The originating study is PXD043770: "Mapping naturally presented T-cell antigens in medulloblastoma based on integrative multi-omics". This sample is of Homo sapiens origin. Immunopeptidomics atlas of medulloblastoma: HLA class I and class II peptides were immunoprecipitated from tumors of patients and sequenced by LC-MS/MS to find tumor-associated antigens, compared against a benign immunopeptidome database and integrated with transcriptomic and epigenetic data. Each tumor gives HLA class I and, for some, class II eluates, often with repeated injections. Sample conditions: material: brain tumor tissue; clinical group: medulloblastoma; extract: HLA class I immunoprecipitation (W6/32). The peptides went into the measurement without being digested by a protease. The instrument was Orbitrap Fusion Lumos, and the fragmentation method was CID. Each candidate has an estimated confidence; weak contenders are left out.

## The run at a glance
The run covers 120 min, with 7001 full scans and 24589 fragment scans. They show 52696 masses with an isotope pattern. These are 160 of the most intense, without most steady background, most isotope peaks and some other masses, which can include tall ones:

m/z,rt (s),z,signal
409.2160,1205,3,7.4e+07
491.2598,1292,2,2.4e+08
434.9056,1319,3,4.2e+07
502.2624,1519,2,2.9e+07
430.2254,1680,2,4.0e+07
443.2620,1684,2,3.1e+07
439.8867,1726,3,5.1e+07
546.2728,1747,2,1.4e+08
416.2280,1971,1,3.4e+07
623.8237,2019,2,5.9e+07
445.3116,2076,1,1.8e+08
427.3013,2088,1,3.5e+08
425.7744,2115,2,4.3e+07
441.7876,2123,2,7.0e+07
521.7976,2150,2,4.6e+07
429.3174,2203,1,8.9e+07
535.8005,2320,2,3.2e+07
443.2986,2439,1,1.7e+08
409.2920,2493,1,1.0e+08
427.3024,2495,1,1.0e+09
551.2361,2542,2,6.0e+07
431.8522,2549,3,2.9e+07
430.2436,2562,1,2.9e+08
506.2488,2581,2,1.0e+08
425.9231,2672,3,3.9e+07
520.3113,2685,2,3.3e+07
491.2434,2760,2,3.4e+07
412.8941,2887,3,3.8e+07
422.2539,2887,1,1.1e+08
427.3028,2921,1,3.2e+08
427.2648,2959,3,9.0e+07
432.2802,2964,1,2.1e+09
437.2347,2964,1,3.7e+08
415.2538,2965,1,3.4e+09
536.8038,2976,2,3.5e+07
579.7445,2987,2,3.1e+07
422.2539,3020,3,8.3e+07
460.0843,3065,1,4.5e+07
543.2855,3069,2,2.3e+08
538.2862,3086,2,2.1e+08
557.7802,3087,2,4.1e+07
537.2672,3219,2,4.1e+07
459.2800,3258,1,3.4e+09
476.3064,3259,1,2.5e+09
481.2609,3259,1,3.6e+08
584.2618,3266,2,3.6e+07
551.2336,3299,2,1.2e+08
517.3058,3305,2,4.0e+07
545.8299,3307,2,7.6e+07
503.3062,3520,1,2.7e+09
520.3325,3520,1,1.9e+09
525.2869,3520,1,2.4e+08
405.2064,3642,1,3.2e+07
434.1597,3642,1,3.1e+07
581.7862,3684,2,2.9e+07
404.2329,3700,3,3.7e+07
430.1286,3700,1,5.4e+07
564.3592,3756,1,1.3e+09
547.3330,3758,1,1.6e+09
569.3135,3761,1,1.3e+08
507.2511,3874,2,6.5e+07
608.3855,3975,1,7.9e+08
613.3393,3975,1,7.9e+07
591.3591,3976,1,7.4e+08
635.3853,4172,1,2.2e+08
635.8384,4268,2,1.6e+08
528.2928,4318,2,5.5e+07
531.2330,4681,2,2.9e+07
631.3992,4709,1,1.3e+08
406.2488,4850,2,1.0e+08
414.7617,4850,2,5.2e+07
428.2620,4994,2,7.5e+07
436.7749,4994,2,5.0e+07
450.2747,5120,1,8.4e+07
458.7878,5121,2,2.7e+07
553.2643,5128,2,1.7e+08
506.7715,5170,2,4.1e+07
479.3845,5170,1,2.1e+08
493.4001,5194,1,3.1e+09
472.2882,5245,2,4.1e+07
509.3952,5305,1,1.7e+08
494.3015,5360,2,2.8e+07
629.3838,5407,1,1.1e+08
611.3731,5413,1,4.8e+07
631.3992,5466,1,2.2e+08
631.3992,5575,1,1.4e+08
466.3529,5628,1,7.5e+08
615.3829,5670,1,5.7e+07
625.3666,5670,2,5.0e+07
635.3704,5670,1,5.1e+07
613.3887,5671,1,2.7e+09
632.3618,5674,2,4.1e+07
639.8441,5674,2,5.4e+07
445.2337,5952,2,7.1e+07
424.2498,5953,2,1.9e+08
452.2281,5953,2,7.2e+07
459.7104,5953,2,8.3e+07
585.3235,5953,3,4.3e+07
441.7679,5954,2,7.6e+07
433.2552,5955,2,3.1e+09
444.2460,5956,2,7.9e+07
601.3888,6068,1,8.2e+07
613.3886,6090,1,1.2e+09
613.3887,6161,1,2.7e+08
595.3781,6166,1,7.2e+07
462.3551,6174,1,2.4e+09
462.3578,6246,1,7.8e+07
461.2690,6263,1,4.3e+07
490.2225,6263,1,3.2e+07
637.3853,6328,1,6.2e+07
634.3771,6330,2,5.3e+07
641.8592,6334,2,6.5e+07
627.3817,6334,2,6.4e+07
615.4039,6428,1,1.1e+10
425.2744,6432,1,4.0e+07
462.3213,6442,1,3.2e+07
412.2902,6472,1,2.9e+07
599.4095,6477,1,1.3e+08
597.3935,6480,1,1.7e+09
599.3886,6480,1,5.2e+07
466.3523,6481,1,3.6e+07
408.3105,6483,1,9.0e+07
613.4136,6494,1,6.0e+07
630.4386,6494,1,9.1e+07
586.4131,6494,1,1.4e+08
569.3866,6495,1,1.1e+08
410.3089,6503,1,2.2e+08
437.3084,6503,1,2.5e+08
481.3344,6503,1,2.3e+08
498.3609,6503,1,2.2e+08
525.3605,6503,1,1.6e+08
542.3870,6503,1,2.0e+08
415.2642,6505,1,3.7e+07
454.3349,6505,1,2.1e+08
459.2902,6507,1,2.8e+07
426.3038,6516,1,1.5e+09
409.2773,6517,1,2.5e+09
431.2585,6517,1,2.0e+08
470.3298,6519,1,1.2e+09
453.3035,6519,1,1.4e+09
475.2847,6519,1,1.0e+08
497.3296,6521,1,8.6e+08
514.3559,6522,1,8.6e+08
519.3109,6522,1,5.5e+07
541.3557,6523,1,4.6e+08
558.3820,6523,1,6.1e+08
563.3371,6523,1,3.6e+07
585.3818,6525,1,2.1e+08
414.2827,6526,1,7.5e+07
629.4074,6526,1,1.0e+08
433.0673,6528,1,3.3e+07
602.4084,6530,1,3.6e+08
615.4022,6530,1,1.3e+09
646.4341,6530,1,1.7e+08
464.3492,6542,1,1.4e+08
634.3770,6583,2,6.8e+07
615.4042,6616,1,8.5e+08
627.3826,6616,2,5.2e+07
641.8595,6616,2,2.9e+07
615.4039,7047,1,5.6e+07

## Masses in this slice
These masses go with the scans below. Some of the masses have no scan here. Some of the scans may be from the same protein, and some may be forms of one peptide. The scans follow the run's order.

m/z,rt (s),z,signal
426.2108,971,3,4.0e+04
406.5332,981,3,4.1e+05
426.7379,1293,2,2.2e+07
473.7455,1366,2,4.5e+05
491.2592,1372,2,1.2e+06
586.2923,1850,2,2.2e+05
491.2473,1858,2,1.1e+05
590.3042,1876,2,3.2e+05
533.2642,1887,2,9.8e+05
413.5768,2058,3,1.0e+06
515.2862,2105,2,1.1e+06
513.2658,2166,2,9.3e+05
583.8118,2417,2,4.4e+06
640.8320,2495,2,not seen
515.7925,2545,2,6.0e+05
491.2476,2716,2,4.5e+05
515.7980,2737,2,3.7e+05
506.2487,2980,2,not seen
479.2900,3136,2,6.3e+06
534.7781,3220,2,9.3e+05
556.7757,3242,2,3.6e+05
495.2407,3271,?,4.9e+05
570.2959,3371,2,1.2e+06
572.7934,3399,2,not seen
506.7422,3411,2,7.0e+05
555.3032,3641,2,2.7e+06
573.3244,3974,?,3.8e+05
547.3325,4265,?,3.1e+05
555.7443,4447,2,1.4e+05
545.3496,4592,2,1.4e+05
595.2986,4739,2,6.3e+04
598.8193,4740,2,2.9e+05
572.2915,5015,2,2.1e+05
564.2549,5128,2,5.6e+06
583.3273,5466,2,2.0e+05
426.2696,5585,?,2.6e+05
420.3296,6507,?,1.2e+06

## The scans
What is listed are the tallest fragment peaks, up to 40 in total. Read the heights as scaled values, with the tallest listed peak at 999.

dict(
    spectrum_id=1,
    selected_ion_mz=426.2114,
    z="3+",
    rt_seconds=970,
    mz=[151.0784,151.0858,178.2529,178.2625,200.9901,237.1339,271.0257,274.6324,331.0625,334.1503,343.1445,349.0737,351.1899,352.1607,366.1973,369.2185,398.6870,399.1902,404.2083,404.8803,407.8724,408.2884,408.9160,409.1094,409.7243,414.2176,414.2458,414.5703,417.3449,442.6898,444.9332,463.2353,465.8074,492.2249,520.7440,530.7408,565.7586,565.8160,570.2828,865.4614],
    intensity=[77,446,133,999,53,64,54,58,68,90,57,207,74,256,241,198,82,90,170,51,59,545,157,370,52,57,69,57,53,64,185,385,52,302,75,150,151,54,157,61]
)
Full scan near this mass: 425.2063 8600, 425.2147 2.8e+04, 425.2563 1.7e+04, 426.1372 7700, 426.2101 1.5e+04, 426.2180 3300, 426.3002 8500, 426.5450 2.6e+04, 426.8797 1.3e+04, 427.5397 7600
Putative peptide: HVDSHGHNVFK [0.99]
Protein: DNA replication licensing factor MCM2 (MCM2, P49736)
Fragment assignments: y6^2 at 351.19; y8^2 at 463.24; y9^2 at 520.74; y10^2 at 570.28; b2 at 237.13; b3 at 352.16; b8^2 at 442.69; b9^2 at 492.22; b10^2 at 565.76; b3-H2O at 334.15

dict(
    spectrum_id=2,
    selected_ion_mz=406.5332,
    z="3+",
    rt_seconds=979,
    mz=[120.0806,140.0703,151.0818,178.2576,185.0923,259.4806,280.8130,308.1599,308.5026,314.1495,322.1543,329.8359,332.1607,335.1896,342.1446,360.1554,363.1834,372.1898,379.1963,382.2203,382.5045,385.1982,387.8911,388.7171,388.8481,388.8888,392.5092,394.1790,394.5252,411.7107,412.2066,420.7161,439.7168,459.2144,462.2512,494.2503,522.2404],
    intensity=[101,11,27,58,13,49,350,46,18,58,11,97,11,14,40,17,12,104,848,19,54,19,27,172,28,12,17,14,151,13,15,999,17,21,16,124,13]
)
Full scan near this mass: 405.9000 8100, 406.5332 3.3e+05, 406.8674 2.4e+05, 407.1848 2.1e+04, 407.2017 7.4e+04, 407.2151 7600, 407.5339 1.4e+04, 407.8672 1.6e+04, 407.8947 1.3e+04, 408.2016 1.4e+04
Putative peptide: ETFPQRHM[+15.9949]R [0.99]
Protein: Zinc finger protein RFP (TRIM27, P14373)
Fragment assignments: y2 at 322.15; y3 at 459.21; y4^2 at 308.16; y5^2 at 372.19; y6^2 at 420.72; y6^3 at 280.81; y7^2 at 494.25; y7^3 at 329.84; b8^2 at 522.24; y6-CH4SO^2 at 388.72; y6-NH3^2 at 412.21; y7-CH4SO^2 at 462.25; b3-H2O at 360.16; b7-H2O^2 at 439.72; p-CH4SO^3 at 385.20; internal PQR at 382.22; imm. F at 120.08

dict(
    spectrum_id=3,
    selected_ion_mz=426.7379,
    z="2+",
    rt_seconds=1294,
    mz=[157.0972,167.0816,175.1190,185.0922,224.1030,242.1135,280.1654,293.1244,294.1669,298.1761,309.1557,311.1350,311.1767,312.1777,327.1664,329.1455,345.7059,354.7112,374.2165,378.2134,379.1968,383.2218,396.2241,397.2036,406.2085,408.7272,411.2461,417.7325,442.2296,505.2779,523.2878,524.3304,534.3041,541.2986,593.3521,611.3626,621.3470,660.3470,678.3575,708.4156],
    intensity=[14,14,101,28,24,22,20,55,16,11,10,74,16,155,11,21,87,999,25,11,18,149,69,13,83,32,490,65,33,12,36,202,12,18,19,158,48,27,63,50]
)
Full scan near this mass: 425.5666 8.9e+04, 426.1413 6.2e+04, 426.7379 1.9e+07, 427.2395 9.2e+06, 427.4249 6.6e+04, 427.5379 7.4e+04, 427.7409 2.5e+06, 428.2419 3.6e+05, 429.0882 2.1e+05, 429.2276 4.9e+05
Putative peptide: SGPSIVHR [0.99]
Protein: Actin, cytoplasmic 1 (ACTB, P60709) (or a close relative)
Fragment assignments: y1 at 175.12; y2 at 312.18; y3 at 411.25; y4 at 524.33; y5 at 611.36; y6 at 708.42; y6^2 at 354.71; y7^2 at 383.22; b3 at 242.11; b4 at 329.15; b5 at 442.23; b6 at 541.30; b7 at 678.36; y2-H2O at 294.17; y5-H2O at 593.35; y6-H2O^2 at 345.71; y7-H2O^2 at 374.22; b3-H2O at 224.10; b4-H2O at 311.14; b6-H2O at 523.29; b7-H2O at 660.35; p-H2O^2 at 417.73; internal PS-CO at 157.10; internal PS-H2O at 167.08; internal PS at 185.09; internal PSI-H2O at 280.17; internal PSI at 298.18; internal PSIVH at 534.30

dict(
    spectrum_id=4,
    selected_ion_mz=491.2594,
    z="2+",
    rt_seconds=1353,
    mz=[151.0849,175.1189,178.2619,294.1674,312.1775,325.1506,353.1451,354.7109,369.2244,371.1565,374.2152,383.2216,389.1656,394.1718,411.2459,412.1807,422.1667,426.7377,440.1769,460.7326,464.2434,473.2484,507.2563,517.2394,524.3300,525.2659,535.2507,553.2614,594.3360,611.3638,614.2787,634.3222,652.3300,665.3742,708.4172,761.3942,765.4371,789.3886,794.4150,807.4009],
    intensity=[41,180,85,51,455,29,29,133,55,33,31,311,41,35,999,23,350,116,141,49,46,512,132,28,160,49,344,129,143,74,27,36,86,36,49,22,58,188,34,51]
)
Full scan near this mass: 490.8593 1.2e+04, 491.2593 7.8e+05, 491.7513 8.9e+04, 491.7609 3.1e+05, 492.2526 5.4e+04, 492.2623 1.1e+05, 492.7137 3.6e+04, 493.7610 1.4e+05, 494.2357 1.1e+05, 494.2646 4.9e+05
Against scan 3, the neutral mass is about 129.04 Da heavier. Shared peaks include that scan's y1, y2, y3, y4, y5, y6, y6^2 and y7^2. Moved by the same mass: that scan's b3 to 371.16 (b4 here), b7 to 807.40 (b8 here).
Putative peptide: ESGPSIVHR [0.99]
Protein: Actin, cytoplasmic 1 (ACTB, P60709) (or a close relative)
Fragment assignments: y1 at 175.12; y2 at 312.18; y3 at 411.25; y4 at 524.33; y5 at 611.36; y6 at 708.42; y6^2 at 354.71; y7 at 765.44; y7^2 at 383.22; y8^2 at 426.74; b4 at 371.16; b8 at 807.40; y2-H2O at 294.17; y5-NH3 at 594.34; y7-H2O^2 at 374.22; b4-H2O at 353.15; b5-H2O at 440.18; b6-H2O at 553.26; b7-H2O at 652.33; b8-H2O at 789.39

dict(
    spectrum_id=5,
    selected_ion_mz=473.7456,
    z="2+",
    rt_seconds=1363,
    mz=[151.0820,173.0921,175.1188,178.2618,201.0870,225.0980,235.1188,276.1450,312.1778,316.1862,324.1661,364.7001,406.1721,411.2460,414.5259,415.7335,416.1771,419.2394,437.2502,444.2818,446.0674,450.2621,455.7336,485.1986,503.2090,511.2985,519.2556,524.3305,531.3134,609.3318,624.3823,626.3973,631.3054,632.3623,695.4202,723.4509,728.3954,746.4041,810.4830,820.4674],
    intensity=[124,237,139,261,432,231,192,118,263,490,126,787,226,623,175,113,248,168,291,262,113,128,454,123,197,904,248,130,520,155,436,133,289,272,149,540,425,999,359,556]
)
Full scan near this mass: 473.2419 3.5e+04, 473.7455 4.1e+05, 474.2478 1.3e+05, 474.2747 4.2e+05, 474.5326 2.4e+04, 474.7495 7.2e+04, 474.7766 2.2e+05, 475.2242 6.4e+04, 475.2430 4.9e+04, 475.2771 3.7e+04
Putative peptide: AENTSKPSL [0.99]
Protein: T-complex protein 11-like protein 2 (TCP11L2, Q8N4U5)
Fragment assignments: y3 at 316.19; y4 at 444.28; y5 at 531.31; y6 at 632.36; y7 at 746.40; b2 at 201.09; b4 at 416.18; b5 at 503.21; b6 at 631.31; y7-H2O at 728.40; y7-H2O^2 at 364.70; b5-H2O at 485.20; a2 at 173.09
Probable second peptide in the scan: HSVIPPAAR (2+, m/z 474.27): y1 at 175.12; b2 at 225.10; b3 at 324.17; b4 at 437.25; y5 at 511.30; y6 at 624.38; y7 at 723.45; y8 at 810.48

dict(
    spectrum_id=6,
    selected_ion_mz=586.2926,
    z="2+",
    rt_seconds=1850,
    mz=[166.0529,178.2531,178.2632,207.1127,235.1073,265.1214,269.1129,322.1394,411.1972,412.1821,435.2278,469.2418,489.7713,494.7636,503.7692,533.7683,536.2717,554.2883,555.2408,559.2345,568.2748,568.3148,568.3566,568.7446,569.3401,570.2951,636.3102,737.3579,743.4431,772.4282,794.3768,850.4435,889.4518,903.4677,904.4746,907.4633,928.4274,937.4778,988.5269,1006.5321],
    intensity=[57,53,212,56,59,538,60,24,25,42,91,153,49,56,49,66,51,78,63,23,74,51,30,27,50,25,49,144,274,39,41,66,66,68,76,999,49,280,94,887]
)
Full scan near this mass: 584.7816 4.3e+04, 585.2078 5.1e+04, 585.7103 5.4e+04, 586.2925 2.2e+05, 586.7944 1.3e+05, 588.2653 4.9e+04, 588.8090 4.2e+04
Putative peptide: YASGRTTGIVM[+15.9949] [0.99]
Protein: Actin, cytoplasmic 1 (ACTB, P60709) (or a close relative)
Fragment assignments: y1 at 166.05; y2 at 265.12; y4 at 435.23; y5 at 536.27; y8 at 850.44; y9 at 937.48; y9^2 at 469.24; b2 at 235.11; b3 at 322.14; b6 at 636.31; b7 at 737.36; b8 at 794.38; b9 at 907.46; b10 at 1006.53; b10^2 at 503.77; b9-H2O at 889.45; b10-H2O at 988.53; b10-H2O^2 at 494.76; a2 at 207.11

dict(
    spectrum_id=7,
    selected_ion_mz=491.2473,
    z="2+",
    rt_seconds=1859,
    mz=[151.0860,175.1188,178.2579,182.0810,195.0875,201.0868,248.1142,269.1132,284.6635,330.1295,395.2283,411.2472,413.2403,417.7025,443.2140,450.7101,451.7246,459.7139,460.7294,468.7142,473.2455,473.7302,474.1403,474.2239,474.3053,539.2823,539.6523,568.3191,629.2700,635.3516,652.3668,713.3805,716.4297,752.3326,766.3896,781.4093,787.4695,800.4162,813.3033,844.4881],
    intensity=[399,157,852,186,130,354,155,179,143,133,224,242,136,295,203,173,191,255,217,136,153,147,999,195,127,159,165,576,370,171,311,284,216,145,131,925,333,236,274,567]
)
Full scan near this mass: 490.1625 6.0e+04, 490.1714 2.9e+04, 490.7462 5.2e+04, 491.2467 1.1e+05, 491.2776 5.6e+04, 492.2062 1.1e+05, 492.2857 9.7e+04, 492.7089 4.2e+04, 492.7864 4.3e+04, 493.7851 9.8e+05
Putative peptide: AEEIKAASY [0.99]
Protein: Rho-related GTP-binding protein RhoU (RHOU, Q7L0Q8)
Fragment assignments: y1 at 182.08; y2 at 269.11; y5 at 539.28; y6 at 652.37; y7 at 781.41; b2 at 201.09; b3 at 330.13; b4 at 443.21; b7 at 713.38; b8 at 800.42

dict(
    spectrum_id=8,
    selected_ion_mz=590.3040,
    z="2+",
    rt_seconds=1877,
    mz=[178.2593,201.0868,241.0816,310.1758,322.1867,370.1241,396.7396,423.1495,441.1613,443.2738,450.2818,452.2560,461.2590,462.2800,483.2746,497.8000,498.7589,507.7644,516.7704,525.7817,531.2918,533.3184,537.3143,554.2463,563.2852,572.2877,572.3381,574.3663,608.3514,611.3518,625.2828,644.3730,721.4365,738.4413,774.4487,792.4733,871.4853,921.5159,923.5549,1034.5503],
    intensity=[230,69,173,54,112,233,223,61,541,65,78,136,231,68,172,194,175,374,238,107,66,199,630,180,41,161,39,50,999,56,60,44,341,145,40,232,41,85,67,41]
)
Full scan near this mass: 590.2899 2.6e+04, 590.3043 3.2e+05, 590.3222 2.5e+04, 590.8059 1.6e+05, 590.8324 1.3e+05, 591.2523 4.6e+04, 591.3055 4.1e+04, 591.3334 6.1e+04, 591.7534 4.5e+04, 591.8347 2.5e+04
Putative peptide: EEEALASKRF [0.99]
Protein: Smoothelin (SMTN, P53814)
Fragment assignments: y2 at 322.19; y3 at 450.28; y4 at 537.31; y5 at 608.35; y6 at 721.44; y7 at 792.47; y7^2 at 396.74; y8 at 921.52; y8^2 at 461.26; y9^2 at 525.78; b9^2 at 507.76; y8-H2O^2 at 452.26; b2-H2O at 241.08; b3-H2O at 370.12; b4-H2O at 441.16; b5-H2O at 554.25; b6-H2O at 625.28; b9-H2O^2 at 498.76; internal EA at 201.09; internal ASKR at 443.27
Probable second peptide in the scan: DAAGKTTILYK (2+, m/z 590.83): y2 at 310.18; y6 at 738.44; b9 at 871.49; y8 at 923.55; b10 at 1034.55

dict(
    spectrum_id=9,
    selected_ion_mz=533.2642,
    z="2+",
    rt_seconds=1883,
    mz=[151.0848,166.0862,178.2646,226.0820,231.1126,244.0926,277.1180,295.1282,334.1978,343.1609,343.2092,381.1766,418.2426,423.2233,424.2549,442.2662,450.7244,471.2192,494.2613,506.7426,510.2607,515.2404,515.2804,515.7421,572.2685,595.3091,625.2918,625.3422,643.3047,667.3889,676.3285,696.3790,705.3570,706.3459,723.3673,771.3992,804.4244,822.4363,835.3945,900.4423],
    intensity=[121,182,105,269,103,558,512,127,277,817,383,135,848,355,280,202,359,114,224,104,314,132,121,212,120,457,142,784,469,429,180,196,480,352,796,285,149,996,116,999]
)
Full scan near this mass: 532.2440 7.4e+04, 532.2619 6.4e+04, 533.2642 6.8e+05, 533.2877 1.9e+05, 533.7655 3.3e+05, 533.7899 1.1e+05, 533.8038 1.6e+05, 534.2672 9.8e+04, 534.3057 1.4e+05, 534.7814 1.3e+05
Putative peptide: NEVQTAKEF [0.99]
Protein: F-actin-capping protein subunit alpha-2 (CAPZA2, P47755)
Fragment assignments: y1 at 166.09; y2 at 295.13; y3 at 423.22; y4 at 494.26; y5 at 595.31; y6 at 723.37; y7 at 822.44; b2 at 244.09; b3 at 343.16; b4 at 471.22; b5 at 572.27; b6 at 643.30; b7 at 771.40; b8 at 900.44; b8^2 at 450.72; y2-H2O at 277.12; y6-H2O at 705.36; y6-NH3 at 706.35; y7-H2O at 804.42; b2-H2O at 226.08; b6-H2O at 625.29

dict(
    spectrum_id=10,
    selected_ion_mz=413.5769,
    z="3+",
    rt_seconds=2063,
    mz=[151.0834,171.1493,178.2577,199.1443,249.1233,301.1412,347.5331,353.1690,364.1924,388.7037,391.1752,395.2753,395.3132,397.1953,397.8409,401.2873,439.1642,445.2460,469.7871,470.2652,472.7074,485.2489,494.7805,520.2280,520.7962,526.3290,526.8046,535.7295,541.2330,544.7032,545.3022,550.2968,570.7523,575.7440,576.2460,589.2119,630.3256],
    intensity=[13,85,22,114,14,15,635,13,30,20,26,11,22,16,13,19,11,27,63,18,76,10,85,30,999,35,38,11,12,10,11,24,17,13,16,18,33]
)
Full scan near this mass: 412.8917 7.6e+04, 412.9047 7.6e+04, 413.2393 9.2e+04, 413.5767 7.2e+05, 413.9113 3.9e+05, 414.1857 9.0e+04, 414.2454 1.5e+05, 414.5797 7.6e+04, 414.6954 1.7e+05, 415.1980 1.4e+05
Putative peptide: unassigned

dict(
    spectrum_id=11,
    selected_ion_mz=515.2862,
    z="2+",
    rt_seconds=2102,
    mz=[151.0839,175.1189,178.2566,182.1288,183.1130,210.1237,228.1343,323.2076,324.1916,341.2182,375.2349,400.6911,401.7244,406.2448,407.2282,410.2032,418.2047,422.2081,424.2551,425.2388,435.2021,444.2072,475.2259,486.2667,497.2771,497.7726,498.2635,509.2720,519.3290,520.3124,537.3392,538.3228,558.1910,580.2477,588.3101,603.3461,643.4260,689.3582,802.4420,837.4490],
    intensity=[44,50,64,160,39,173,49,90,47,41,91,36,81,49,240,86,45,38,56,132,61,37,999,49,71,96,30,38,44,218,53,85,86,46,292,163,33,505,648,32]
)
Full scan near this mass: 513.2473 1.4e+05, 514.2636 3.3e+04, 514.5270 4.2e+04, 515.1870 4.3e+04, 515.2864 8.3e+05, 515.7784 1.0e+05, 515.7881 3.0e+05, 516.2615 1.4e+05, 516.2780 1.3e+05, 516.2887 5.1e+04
Putative peptide: QVITIGNER [0.99]
Protein: Actin, cytoplasmic 1 (ACTB, P60709) (or a close relative)
Fragment assignments: y1 at 175.12; y3 at 418.20; y4 at 475.23; y5 at 588.31; y6 at 689.36; y7 at 802.44; y7^2 at 401.72; b2 at 228.13; b3 at 341.22; b2-H2O at 210.12; b3-H2O at 323.21; b3-NH3 at 324.19; b4-H2O at 424.26; b4-NH3 at 425.24; b5-H2O at 537.34; b5-NH3 at 538.32; b8-H2O at 837.45

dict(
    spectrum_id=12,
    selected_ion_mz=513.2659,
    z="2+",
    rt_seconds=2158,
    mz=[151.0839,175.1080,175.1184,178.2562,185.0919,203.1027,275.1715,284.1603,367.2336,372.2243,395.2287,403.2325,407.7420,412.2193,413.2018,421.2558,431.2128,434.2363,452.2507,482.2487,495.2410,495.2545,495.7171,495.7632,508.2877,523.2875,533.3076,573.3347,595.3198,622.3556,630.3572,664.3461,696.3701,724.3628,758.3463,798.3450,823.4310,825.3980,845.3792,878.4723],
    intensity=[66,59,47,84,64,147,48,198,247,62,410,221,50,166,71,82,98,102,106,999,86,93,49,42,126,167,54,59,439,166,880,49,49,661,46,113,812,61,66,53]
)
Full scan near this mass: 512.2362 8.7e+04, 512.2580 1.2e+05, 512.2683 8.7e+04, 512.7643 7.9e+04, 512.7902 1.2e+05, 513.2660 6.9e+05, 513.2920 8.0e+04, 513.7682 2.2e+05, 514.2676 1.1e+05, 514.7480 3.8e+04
Putative peptide: TTVESSFVR [0.99]
Protein: Smoothelin (SMTN, P53814)
Fragment assignments: y1 at 175.12; y3 at 421.26; y4 at 508.29; y5 at 595.32; y6 at 724.36; y7 at 823.43; y7^2 at 412.22; b2 at 203.10; b4 at 431.21; b2-H2O at 185.09; b3-H2O at 284.16; b4-H2O at 413.20; a2 at 175.11

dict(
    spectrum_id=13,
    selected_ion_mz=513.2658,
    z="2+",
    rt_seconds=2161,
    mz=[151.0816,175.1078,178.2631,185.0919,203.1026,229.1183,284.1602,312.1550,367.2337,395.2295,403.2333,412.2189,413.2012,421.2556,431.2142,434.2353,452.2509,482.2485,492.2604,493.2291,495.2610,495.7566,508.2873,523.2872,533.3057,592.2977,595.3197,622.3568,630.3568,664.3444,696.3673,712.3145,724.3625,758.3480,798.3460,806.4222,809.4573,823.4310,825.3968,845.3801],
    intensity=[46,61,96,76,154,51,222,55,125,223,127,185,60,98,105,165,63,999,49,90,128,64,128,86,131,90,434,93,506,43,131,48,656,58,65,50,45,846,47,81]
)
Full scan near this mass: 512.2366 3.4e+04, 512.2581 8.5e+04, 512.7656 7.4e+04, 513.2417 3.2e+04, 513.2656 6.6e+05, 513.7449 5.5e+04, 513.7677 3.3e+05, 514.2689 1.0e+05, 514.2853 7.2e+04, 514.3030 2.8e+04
Same precursor as scan 12 and at about the same time. The peaks in common include that scan's b2, b4, y3, y4, y5, y6, y7 and y7^2.
Putative peptide: TTVESSFVR [0.99]
Protein: Smoothelin (SMTN, P53814)
Fragment assignments: y3 at 421.26; y4 at 508.29; y5 at 595.32; y6 at 724.36; y7 at 823.43; y7^2 at 412.22; b2 at 203.10; b4 at 431.21; b2-H2O at 185.09; b3-H2O at 284.16; b4-H2O at 413.20; a2 at 175.11; internal VE at 229.12

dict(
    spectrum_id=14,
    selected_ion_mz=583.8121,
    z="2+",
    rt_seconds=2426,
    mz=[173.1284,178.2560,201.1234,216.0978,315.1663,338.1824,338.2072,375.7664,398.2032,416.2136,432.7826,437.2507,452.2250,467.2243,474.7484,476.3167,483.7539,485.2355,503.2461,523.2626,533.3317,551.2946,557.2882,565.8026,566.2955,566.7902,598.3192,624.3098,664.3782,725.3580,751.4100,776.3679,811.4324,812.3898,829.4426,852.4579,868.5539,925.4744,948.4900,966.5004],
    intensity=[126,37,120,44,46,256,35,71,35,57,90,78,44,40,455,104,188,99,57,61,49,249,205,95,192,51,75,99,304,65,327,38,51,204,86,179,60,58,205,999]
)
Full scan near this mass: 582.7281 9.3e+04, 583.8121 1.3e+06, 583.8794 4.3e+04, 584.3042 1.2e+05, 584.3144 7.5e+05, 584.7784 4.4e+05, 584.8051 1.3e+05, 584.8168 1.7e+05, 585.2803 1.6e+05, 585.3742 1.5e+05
Putative peptide: TVNTSLNVYR [0.99]
Protein: Complex I assembly factor TIMMDC1, mitochondrial (TIMMDC1, Q9NPL8)
Fragment assignments: y2 at 338.18; y3 at 437.25; y4 at 551.29; y5 at 664.38; y6 at 751.41; y7 at 852.46; y8 at 966.50; y8^2 at 483.75; b2 at 201.12; b3 at 315.17; b4 at 416.21; b5 at 503.25; b8 at 829.44; y8-H2O at 948.49; y8-H2O^2 at 474.75; b4-H2O at 398.20; b5-H2O at 485.24; b6-H2O at 598.32; b8-H2O at 811.43; a2 at 173.13; internal NT at 216.10

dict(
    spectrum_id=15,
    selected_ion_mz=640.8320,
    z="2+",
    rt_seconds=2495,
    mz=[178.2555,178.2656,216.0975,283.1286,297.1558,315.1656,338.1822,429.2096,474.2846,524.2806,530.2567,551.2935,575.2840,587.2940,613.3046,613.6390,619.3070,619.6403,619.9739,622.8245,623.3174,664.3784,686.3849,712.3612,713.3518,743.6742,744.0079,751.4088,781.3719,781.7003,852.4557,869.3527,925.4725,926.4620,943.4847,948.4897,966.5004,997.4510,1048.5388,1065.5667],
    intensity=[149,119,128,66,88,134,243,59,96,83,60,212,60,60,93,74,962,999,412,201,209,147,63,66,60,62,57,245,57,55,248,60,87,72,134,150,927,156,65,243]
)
Compared with scan 14, this peptide measures about 114.04 Da heavier. Recurring here: that scan's y2, y4, y5, y6, y7 and y8. Shifted by that mass: that scan's b2 to 315.17 (b3 here), b3 to 429.21 (b4 here), b4 to 530.26 (b5 here), b8 to 943.48 (b9 here).
Putative peptide: NTVNTSLNVYR [0.99]
Protein: Complex I assembly factor TIMMDC1, mitochondrial (TIMMDC1, Q9NPL8)
Fragment assignments: y2 at 338.18; y4 at 551.29; y5 at 664.38; y6 at 751.41; y7 at 852.46; y8 at 966.50; y9 at 1065.57; b2 at 216.10; b3 at 315.17; b4 at 429.21; b5 at 530.26; b9 at 943.48; y8-H2O at 948.49; y9-NH3 at 1048.54; y9-H2O^2 at 524.28; b3-H2O at 297.16; b7-H2O at 712.36; b7-NH3 at 713.35; b9-H2O at 925.47; b9-NH3 at 926.46

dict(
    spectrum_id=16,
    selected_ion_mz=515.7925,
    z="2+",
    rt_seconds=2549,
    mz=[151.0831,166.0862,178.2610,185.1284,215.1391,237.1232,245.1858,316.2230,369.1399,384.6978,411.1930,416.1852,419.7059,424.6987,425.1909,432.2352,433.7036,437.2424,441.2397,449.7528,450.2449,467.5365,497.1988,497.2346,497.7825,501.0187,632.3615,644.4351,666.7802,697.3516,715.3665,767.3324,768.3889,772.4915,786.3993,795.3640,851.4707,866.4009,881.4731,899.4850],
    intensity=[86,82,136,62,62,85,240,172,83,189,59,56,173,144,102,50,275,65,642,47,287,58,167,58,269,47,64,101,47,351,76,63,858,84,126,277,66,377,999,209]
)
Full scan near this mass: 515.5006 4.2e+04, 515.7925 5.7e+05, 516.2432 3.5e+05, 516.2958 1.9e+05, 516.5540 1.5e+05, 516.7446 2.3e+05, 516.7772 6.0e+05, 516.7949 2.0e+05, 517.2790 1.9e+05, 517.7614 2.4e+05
Putative peptide: EEQKTVALI [0.99]
Protein: GTPase IMAP family member 7 (GIMAP7, Q8NHV1)
Fragment assignments: y2 at 245.19; y3 at 316.22; y6 at 644.44; y7 at 772.49; b6 at 715.37; b7 at 786.40; b8 at 899.49; b8^2 at 450.24; b3-H2O at 369.14; b4-H2O at 497.23; b6-H2O at 697.35; b7-H2O at 768.39; b7-H2O^2 at 384.70; b8-H2O at 881.47; b8-H2O^2 at 441.24; internal AL at 185.13

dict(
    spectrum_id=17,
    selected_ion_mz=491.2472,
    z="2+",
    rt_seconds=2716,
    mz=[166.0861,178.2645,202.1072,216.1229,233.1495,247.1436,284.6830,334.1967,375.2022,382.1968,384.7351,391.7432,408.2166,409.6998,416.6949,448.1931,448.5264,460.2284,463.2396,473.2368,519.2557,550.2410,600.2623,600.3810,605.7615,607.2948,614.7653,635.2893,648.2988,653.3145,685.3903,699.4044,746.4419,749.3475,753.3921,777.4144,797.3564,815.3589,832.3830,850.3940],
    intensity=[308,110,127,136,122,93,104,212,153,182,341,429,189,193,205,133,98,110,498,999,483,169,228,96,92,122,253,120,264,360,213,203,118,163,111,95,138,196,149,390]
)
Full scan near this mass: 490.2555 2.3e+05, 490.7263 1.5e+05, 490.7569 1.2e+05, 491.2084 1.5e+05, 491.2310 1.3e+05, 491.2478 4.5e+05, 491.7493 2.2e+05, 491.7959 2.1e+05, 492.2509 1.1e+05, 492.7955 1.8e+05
Putative peptide: FVQGSETTL [0.99]
Protein: A-kinase anchor protein 8-like (AKAP8L, Q9ULX6)
Fragment assignments: y2 at 233.15; y3 at 334.20; y4 at 463.24; y6 at 607.29; b2 at 247.14; b3 at 375.20; b5 at 519.26; b6 at 648.30; b7 at 749.35; b8 at 850.39; b8-H2O at 832.38

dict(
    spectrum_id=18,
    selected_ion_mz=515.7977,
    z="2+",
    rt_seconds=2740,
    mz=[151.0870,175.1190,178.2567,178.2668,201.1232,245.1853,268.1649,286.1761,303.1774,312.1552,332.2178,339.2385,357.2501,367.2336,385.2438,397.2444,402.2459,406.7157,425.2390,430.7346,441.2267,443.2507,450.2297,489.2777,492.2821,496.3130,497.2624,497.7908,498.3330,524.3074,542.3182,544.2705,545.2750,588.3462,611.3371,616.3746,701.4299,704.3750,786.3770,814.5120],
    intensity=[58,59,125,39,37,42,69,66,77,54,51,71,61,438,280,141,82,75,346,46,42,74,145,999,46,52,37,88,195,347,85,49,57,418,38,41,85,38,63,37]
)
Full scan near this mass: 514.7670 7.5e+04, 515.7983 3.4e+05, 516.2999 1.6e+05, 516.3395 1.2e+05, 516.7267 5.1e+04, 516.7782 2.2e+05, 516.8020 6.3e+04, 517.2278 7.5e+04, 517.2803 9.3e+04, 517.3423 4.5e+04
Putative peptide: ESLLVSVQR [0.99]
Protein: Nuclear distribution protein nudE-like 1 (NDEL1, Q9GZM8)
Fragment assignments: y1 at 175.12; y2 at 303.18; y3 at 402.25; y4 at 489.28; y5 at 588.35; y6 at 701.43; y7 at 814.51; b4 at 443.25; b5 at 542.32; b3-H2O at 312.16; b4-H2O at 425.24; b5-H2O at 524.31; b6-H2O at 611.34; internal SL at 201.12; internal VSV-H2O at 268.16; internal VSV at 286.18

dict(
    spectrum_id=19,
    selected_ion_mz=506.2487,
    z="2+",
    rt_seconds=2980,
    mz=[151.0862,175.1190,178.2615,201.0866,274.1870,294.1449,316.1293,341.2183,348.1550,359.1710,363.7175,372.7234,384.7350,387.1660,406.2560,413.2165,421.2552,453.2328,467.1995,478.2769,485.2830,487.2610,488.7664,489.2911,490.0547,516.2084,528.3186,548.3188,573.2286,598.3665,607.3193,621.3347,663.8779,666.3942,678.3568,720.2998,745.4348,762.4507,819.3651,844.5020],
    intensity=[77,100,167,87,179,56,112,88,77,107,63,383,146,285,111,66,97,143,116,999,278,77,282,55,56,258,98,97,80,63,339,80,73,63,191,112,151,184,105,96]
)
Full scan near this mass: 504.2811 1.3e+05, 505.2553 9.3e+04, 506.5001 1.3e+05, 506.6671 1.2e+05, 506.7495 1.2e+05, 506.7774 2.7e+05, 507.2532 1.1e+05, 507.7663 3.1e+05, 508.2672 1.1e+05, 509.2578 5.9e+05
Putative peptide: EGFAEGFVR [0.99]
Protein: Transcription factor Jun (JUN, P05412)
Fragment assignments: y1 at 175.12; y2 at 274.19; y3 at 421.26; y4 at 478.28; y5 at 607.32; y6 at 678.36; y7^2 at 413.22; b3-H2O at 316.13; b4-H2O at 387.17; b5-H2O at 516.21; b6-H2O at 573.23; b7-H2O at 720.30; b8-H2O at 819.37; internal AE at 201.09; internal FAE at 348.16

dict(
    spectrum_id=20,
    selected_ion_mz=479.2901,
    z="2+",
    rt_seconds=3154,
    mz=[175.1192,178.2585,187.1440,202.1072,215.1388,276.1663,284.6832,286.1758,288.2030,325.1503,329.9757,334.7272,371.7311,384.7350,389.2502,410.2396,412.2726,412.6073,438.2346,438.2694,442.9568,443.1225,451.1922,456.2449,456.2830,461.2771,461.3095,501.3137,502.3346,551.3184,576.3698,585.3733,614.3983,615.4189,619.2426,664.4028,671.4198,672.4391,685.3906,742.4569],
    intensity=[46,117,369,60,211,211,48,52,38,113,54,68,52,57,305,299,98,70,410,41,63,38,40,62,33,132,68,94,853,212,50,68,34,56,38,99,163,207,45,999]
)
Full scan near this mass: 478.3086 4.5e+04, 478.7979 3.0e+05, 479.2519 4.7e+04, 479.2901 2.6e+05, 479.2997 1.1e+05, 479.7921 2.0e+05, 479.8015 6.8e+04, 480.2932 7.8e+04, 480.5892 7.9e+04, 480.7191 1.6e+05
Putative peptide: EGVGILLTR [0.99]
Protein: Mitochondrial import inner membrane translocase subunit Tim17-B (TIMM17B, O60830)
Fragment assignments: y1 at 175.12; y2 at 276.17; y3 at 389.25; y4 at 502.33; y5 at 615.42; y6 at 672.44; b5 at 456.24; b4-H2O at 325.15; b5-H2O at 438.23; b6-H2O at 551.32; b7-H2O at 664.40
Probable second peptide in the scan: TIAGLNVLR (2+, m/z 478.80): b2 at 215.14; b3 at 286.18; y2 at 288.20; b5 at 456.28; y4 at 501.31; y5 at 614.40; y6 at 671.42; y7 at 742.46

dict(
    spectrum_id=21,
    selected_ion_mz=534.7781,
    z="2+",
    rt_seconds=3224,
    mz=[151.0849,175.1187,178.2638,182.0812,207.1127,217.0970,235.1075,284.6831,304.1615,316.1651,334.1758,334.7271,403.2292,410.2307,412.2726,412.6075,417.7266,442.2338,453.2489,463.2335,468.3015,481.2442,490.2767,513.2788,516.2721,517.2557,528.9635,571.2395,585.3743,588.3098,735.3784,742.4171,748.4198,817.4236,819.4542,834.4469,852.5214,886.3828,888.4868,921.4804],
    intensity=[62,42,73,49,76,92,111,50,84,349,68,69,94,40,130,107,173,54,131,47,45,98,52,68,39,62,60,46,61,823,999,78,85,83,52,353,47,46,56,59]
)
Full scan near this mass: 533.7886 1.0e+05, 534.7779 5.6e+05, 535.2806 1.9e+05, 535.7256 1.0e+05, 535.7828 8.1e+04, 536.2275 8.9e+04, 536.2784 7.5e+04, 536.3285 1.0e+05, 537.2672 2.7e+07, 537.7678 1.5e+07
Putative peptide: FSVFGQVER [0.99]
Protein: Non-POU domain-containing octamer-binding protein (NONO, Q15233)
Fragment assignments: y1 at 175.12; y2 at 304.16; y3 at 403.23; y5 at 588.31; y6 at 735.38; y7 at 834.45; y7^2 at 417.73; y8 at 921.48; b2 at 235.11; b3 at 334.18; b4 at 481.24; y4-H2O at 513.28; y7-NH3 at 817.42; b2-H2O at 217.10; b3-H2O at 316.17; b4-H2O at 463.23; a2 at 207.11; a4 at 453.25

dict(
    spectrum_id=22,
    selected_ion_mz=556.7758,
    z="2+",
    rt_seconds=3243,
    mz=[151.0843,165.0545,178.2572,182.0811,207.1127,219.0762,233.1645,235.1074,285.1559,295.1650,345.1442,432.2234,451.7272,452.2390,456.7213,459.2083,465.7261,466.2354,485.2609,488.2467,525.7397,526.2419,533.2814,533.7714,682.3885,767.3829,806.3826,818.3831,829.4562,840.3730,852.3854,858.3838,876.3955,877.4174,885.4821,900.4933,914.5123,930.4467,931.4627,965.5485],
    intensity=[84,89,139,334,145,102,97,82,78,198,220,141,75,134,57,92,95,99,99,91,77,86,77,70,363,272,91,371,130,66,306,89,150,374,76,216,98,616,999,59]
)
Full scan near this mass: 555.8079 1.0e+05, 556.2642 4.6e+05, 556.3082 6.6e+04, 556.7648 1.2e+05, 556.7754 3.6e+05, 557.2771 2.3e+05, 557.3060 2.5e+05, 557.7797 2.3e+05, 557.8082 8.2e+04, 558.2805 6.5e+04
Putative peptide: FIAEHGYLY [0.75] / FIGDRDNLY [0.15]
More than one sequence is compatible with the scan.
Protein: GPI alpha-1,6-mannosyltransferase 2 (PIGV, Q9NUD9), if the peptide is right
Fragment assignments under the best match: y1 at 182.08; y2 at 295.17; y7 at 852.39; b7 at 818.38; b8 at 931.46; b8^2 at 466.24; a2 at 233.16
Probable second peptide in the scan: SFAARSFYY (2+, m/z 556.26): b2 at 235.11; y2 at 345.14; b5 at 533.28; b7 at 767.38; y6 at 806.38; y7 at 877.42; b8 at 930.45

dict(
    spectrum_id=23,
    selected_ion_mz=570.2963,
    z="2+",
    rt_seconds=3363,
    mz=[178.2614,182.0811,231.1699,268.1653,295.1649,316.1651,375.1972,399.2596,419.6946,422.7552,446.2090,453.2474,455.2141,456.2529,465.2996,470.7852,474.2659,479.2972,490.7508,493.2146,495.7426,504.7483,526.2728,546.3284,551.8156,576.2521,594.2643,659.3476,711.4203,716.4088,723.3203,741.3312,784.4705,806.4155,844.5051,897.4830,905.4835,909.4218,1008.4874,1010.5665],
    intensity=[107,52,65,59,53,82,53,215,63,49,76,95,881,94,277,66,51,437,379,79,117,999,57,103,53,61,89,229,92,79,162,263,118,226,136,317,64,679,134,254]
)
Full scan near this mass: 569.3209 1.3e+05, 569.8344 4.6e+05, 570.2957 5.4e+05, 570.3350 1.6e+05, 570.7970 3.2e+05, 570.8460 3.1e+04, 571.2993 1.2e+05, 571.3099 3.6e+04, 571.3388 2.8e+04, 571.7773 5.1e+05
Relative to scan 21, this peptide measures about 71.04 Da heavier. Moved by the same mass: that scan's y2 to 375.20 (y3 here), y3 to 474.27 (y4 here), y5 to 659.35 (y6 here), y6 to 806.42 (y7 here), y7 to 905.48 (y8 here).
Putative peptide: FSVFGQVERA [0.90]
Protein: Non-POU domain-containing octamer-binding protein (NONO, Q15233)
Fragment assignments: y3 at 375.20; y4 at 474.27; y6 at 659.35; y7 at 806.42; y8 at 905.48; y8^2 at 453.25; y4-H2O at 456.25; b3-H2O at 316.17
Probable second peptide in the scan: KIADRFLLY (2+, m/z 569.83): y1 at 182.08; y2 at 295.16; y5 at 711.42; b7 at 844.51; y7 at 897.48; y8 at 1010.57

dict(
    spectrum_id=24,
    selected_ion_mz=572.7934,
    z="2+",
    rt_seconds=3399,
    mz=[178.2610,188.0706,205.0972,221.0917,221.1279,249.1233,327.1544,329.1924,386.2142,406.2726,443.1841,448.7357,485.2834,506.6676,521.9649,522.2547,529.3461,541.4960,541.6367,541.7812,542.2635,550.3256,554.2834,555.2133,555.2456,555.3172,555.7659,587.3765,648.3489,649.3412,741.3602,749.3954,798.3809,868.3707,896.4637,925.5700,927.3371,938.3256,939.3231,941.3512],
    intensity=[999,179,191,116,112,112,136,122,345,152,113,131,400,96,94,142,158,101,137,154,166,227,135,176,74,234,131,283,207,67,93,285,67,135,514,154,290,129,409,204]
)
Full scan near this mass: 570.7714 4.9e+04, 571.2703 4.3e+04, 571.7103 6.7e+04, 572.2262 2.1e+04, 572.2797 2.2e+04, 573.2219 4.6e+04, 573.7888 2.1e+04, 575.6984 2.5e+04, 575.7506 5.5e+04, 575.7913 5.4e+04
Putative peptide: FTFTYVGGPR [0.99]
Protein: Protein mono-ADP-ribosyltransferase PARP8 (PARP8, Q8N3A8)
Fragment assignments: y3 at 329.19; y4 at 386.21; y5 at 485.28; y6 at 648.35; y7 at 749.40; y8 at 896.46; y8^2 at 448.74; b2 at 249.12; b6-H2O at 741.36; b7-H2O at 798.38; a2 at 221.13

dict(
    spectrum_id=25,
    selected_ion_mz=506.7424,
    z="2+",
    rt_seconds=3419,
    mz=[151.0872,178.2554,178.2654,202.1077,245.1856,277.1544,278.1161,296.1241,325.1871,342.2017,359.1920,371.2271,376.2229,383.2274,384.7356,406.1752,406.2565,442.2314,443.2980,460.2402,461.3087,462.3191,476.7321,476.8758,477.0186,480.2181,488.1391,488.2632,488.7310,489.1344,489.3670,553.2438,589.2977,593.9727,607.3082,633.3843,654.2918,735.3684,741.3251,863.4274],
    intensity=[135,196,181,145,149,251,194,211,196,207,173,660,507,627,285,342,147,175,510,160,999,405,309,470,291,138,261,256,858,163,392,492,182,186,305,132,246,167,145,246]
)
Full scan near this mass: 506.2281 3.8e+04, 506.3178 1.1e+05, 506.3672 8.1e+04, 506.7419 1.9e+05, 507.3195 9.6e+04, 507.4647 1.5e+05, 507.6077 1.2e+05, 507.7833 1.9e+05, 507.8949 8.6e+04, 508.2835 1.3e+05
Putative peptide: ASLSTFQQM [0.99]
Protein: Actin, cytoplasmic 1 (ACTB, P60709) (or a close relative)
Fragment assignments: y2 at 278.12; y3 at 406.18; y4 at 553.24; y5 at 654.29; y6 at 741.33; b4 at 359.19; b5 at 460.24; b6 at 607.31; b7 at 735.37; b8 at 863.43; b5-H2O at 442.23; b6-H2O at 589.30

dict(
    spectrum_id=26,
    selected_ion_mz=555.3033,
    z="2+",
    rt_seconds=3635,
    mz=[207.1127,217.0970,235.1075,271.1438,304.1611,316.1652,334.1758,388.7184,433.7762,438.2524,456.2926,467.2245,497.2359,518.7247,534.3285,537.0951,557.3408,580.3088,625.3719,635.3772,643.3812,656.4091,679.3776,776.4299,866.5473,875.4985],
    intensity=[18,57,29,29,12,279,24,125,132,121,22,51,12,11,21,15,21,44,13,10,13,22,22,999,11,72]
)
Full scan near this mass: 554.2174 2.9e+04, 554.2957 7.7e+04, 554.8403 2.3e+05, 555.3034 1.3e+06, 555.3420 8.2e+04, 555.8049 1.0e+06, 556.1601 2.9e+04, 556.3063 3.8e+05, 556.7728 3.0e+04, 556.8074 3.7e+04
Putative peptide: FSVPVIYER [0.99]
Protein: Reticulon-4 (RTN4, Q9NQC3)
Fragment assignments: y2 at 304.16; y3 at 467.22; y4 at 580.31; y5 at 679.38; y6 at 776.43; y6^2 at 388.72; y7 at 875.50; y7^2 at 438.25; b2 at 235.11; b3 at 334.18; b6 at 643.38; b2-H2O at 217.10; b3-H2O at 316.17; b6-H2O at 625.37; a2 at 207.11

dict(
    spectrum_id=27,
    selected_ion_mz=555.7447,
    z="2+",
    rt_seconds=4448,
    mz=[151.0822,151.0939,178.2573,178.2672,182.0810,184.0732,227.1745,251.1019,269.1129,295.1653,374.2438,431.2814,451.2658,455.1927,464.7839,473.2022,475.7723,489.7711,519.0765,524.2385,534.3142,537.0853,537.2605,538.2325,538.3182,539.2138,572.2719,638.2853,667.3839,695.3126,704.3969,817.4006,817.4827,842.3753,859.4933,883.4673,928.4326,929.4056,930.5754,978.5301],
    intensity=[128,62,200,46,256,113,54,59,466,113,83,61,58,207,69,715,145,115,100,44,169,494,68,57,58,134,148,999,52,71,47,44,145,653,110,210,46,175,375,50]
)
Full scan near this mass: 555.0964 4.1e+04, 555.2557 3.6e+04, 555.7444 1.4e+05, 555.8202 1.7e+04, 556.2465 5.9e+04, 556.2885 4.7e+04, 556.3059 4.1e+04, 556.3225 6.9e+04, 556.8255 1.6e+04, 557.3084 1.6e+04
Putative peptide: YM[+15.9949]DLVGFSY [0.99]
Protein: Platelet-derived growth factor receptor beta (PDGFRB, P09619)
Fragment assignments: y1 at 182.08; y2 at 269.11; y4 at 473.20; y5 at 572.27; b4 at 539.21; b5 at 638.29; b6 at 695.31; b7 at 842.38; b8 at 929.41; y2-H2O at 251.10; y4-H2O at 455.19

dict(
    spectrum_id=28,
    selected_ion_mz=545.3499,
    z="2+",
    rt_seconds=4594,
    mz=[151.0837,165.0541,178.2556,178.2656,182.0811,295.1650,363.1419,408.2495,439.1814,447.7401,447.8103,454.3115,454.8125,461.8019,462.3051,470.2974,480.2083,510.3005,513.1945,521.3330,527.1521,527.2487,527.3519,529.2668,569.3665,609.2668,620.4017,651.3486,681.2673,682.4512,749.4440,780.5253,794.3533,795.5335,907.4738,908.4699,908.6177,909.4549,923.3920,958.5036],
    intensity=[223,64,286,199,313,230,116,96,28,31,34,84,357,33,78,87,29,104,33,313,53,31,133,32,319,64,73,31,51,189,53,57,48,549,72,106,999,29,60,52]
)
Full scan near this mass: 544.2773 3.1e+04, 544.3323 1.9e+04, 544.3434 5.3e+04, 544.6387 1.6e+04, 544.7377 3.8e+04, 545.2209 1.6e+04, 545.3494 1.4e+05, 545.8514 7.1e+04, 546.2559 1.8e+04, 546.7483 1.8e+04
Putative peptide: KVLEVLLLY [0.99]
Protein: Amphoterin-induced protein 2 (AMIGO2, Q86SJ2)
Fragment assignments: y1 at 182.08; y2 at 295.17; y3 at 408.25; y4 at 521.33; y5 at 620.40; y6 at 749.44; b4 at 470.30; b5 at 569.37; b6 at 682.45; b7 at 795.53; b8 at 908.62; b8^2 at 454.81

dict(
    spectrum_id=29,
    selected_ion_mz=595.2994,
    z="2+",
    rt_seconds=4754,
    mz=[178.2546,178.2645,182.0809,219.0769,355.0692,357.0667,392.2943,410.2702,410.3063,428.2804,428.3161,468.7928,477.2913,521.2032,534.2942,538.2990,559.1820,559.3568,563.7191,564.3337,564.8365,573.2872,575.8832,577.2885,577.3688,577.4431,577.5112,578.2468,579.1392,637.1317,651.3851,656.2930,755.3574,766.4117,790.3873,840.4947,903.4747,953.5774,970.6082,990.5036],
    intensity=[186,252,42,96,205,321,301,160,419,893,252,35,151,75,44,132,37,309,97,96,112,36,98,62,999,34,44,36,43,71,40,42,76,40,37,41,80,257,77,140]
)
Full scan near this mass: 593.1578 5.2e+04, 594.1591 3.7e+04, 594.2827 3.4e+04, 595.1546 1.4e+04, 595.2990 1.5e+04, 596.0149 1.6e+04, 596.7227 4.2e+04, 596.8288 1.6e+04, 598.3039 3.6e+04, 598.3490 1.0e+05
Putative peptide: EFFDLRLSY [0.90]
Protein: DNA topoisomerase 2-beta (TOP2B, Q02880)
Fragment assignments: y1 at 182.08; y4 at 538.30; y5 at 651.39; y6 at 766.41; b4-H2O at 521.20; b6-H2O at 790.39; b7-H2O at 903.47; b8-H2O at 990.50

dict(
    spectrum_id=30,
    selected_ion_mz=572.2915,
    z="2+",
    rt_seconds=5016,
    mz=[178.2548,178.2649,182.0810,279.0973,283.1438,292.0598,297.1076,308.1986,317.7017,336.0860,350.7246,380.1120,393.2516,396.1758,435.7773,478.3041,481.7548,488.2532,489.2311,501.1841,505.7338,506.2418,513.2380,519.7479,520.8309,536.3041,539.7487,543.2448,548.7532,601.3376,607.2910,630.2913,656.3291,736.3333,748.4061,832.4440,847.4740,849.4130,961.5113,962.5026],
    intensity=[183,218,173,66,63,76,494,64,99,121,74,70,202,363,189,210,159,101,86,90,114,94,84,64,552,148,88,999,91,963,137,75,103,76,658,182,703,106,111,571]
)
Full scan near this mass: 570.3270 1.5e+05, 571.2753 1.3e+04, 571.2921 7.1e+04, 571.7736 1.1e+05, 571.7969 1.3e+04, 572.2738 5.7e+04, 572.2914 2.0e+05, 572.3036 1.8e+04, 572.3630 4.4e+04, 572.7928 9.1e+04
Putative peptide: VM[+15.9949]LQIFVDY [0.99]
Protein: Solute carrier organic anion transporter family member 2A1 (SLCO2A1, Q92959)
Fragment assignments: y1 at 182.08; y2 at 297.11; y3 at 396.18; y4 at 543.24; y5 at 656.33; b4 at 488.25; b5 at 601.34; b6 at 748.41; b7 at 847.47; b8 at 962.50; y2-H2O at 279.10

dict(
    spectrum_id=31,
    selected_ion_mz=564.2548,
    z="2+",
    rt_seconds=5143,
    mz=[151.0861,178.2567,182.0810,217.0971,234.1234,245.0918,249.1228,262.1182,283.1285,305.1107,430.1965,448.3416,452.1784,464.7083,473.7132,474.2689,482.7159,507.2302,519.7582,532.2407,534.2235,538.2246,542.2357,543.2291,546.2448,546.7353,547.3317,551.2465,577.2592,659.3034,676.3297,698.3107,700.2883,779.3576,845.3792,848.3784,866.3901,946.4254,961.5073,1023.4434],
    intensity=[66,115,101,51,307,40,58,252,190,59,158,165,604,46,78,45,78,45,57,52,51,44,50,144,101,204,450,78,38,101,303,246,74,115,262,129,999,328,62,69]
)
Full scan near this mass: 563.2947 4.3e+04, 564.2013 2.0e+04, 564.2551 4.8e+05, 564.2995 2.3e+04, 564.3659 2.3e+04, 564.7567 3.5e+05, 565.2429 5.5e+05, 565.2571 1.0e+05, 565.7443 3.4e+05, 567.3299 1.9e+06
Putative peptide: NFSGNSLPEY [0.35] / TSHSTPSFTY [0.25]
More than one sequence is compatible with the scan.
Protein: Secretory carrier-associated membrane protein 4 (SCAMP4, Q969E2), if the peptide is right
Fragment assignments under the best match: y1 at 182.08; y7 at 779.36; y8 at 866.39; b2 at 262.12; b9 at 946.43; y8-H2O at 848.38; b2-NH3 at 245.09; a2 at 234.12

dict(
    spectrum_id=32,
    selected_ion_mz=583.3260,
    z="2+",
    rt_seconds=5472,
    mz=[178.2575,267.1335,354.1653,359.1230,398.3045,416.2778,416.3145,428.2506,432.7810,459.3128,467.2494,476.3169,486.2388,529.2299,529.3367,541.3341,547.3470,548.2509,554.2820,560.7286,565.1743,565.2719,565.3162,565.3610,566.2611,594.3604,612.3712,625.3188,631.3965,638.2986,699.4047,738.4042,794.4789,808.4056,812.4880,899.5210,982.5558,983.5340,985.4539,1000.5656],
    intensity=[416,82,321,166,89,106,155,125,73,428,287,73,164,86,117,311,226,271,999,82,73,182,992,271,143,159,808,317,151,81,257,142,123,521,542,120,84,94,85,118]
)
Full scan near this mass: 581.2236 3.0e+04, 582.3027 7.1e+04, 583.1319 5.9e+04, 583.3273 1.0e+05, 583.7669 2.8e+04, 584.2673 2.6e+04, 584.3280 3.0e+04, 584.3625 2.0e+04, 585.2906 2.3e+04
Putative peptide: IGGSILASLSTF [0.99]
Protein: Actin, cytoplasmic 1 (ACTB, P60709) (or a close relative)
Fragment assignments: y2 at 267.13; y3 at 354.17; y4 at 467.25; y5 at 554.28; y6 at 625.32; y7 at 738.40; b5 at 428.25; b6 at 541.33; b7 at 612.37; b8 at 699.40; b9 at 812.49; b10 at 899.52; b11 at 1000.57; b7-H2O at 594.36; b9-H2O at 794.48; b11-H2O at 982.56

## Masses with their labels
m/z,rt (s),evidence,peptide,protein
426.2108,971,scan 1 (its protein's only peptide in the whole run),HVDSHGHNVFK,MCM2 (rests on one peptide)
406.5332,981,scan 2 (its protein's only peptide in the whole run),ETFPQRHM[+15.9949]R,TRIM27 (rests on one peptide)
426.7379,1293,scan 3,SGPSIVHR,ACTB (or a close relative)
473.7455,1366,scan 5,AENTSKPSL,TCP11L2
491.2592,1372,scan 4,ESGPSIVHR,ACTB (or a close relative)
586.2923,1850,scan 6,YASGRTTGIVM[+15.9949],ACTB (or a close relative)
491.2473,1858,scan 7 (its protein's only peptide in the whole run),AEEIKAASY,RHOU (rests on one peptide)
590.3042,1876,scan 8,EEEALASKRF,SMTN
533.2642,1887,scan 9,NEVQTAKEF,CAPZA2
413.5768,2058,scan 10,unknown,-
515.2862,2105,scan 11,QVITIGNER,ACTB (or a close relative)
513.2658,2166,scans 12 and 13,TTVESSFVR,SMTN
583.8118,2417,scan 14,TVNTSLNVYR,TIMMDC1
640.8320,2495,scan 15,NTVNTSLNVYR,TIMMDC1
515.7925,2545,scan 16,EEQKTVALI,GIMAP7
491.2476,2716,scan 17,FVQGSETTL,AKAP8L
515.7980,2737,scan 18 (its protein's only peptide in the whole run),ESLLVSVQR,NDEL1 (rests on one peptide)
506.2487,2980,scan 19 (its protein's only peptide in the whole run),EGFAEGFVR,JUN (rests on one peptide)
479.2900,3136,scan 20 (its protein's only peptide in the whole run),EGVGILLTR,TIMM17B (rests on one peptide)
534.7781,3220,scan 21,FSVFGQVER,NONO
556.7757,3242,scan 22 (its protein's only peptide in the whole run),FIAEHGYLY (uncertain),"PIGV, if the peptide is right (rests on one peptide)"
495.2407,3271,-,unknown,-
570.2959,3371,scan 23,FSVFGQVERA,NONO
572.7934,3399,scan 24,FTFTYVGGPR,PARP8
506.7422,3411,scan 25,ASLSTFQQM,ACTB (or a close relative)
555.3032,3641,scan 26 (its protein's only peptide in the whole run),FSVPVIYER,RTN4 (rests on one peptide)
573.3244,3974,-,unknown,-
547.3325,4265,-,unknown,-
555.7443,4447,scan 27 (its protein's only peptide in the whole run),YM[+15.9949]DLVGFSY,PDGFRB (rests on one peptide)
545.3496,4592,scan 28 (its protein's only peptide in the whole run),KVLEVLLLY,AMIGO2 (rests on one peptide)
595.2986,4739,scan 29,EFFDLRLSY,TOP2B
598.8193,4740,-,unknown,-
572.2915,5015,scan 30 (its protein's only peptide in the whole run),VM[+15.9949]LQIFVDY,SLCO2A1 (rests on one peptide)
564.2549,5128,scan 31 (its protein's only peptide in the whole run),NFSGNSLPEY (only a guess),"SCAMP4, if the peptide is right (rests on one peptide)"
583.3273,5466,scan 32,IGGSILASLSTF,ACTB (or a close relative)
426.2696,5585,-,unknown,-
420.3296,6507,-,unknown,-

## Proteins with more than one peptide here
- Scans 3, 4, 6, 11, 25 and 32: 6 peptides of Actin, cytoplasmic 1 (ACTB, P60709). These scans cover residues 143-153, 246-254, 341-355 and 364-372 of its 375 residues. Each could also come from a close relative.
- Scans 8, 12 and 13: 2 peptides of Smoothelin (SMTN, P53814). These scans cover residues 45-54 and 685-693 of its 917 residues.
- Scans 14 and 15: 2 peptides of Complex I assembly factor TIMMDC1, mitochondrial (TIMMDC1, Q9NPL8). These scans cover residues 150-160 of its 285 residues.
- Scans 21 and 23: 2 peptides of Non-POU domain-containing octamer-binding protein (NONO, Q15233). These scans cover residues 168-177 of its 471 residues.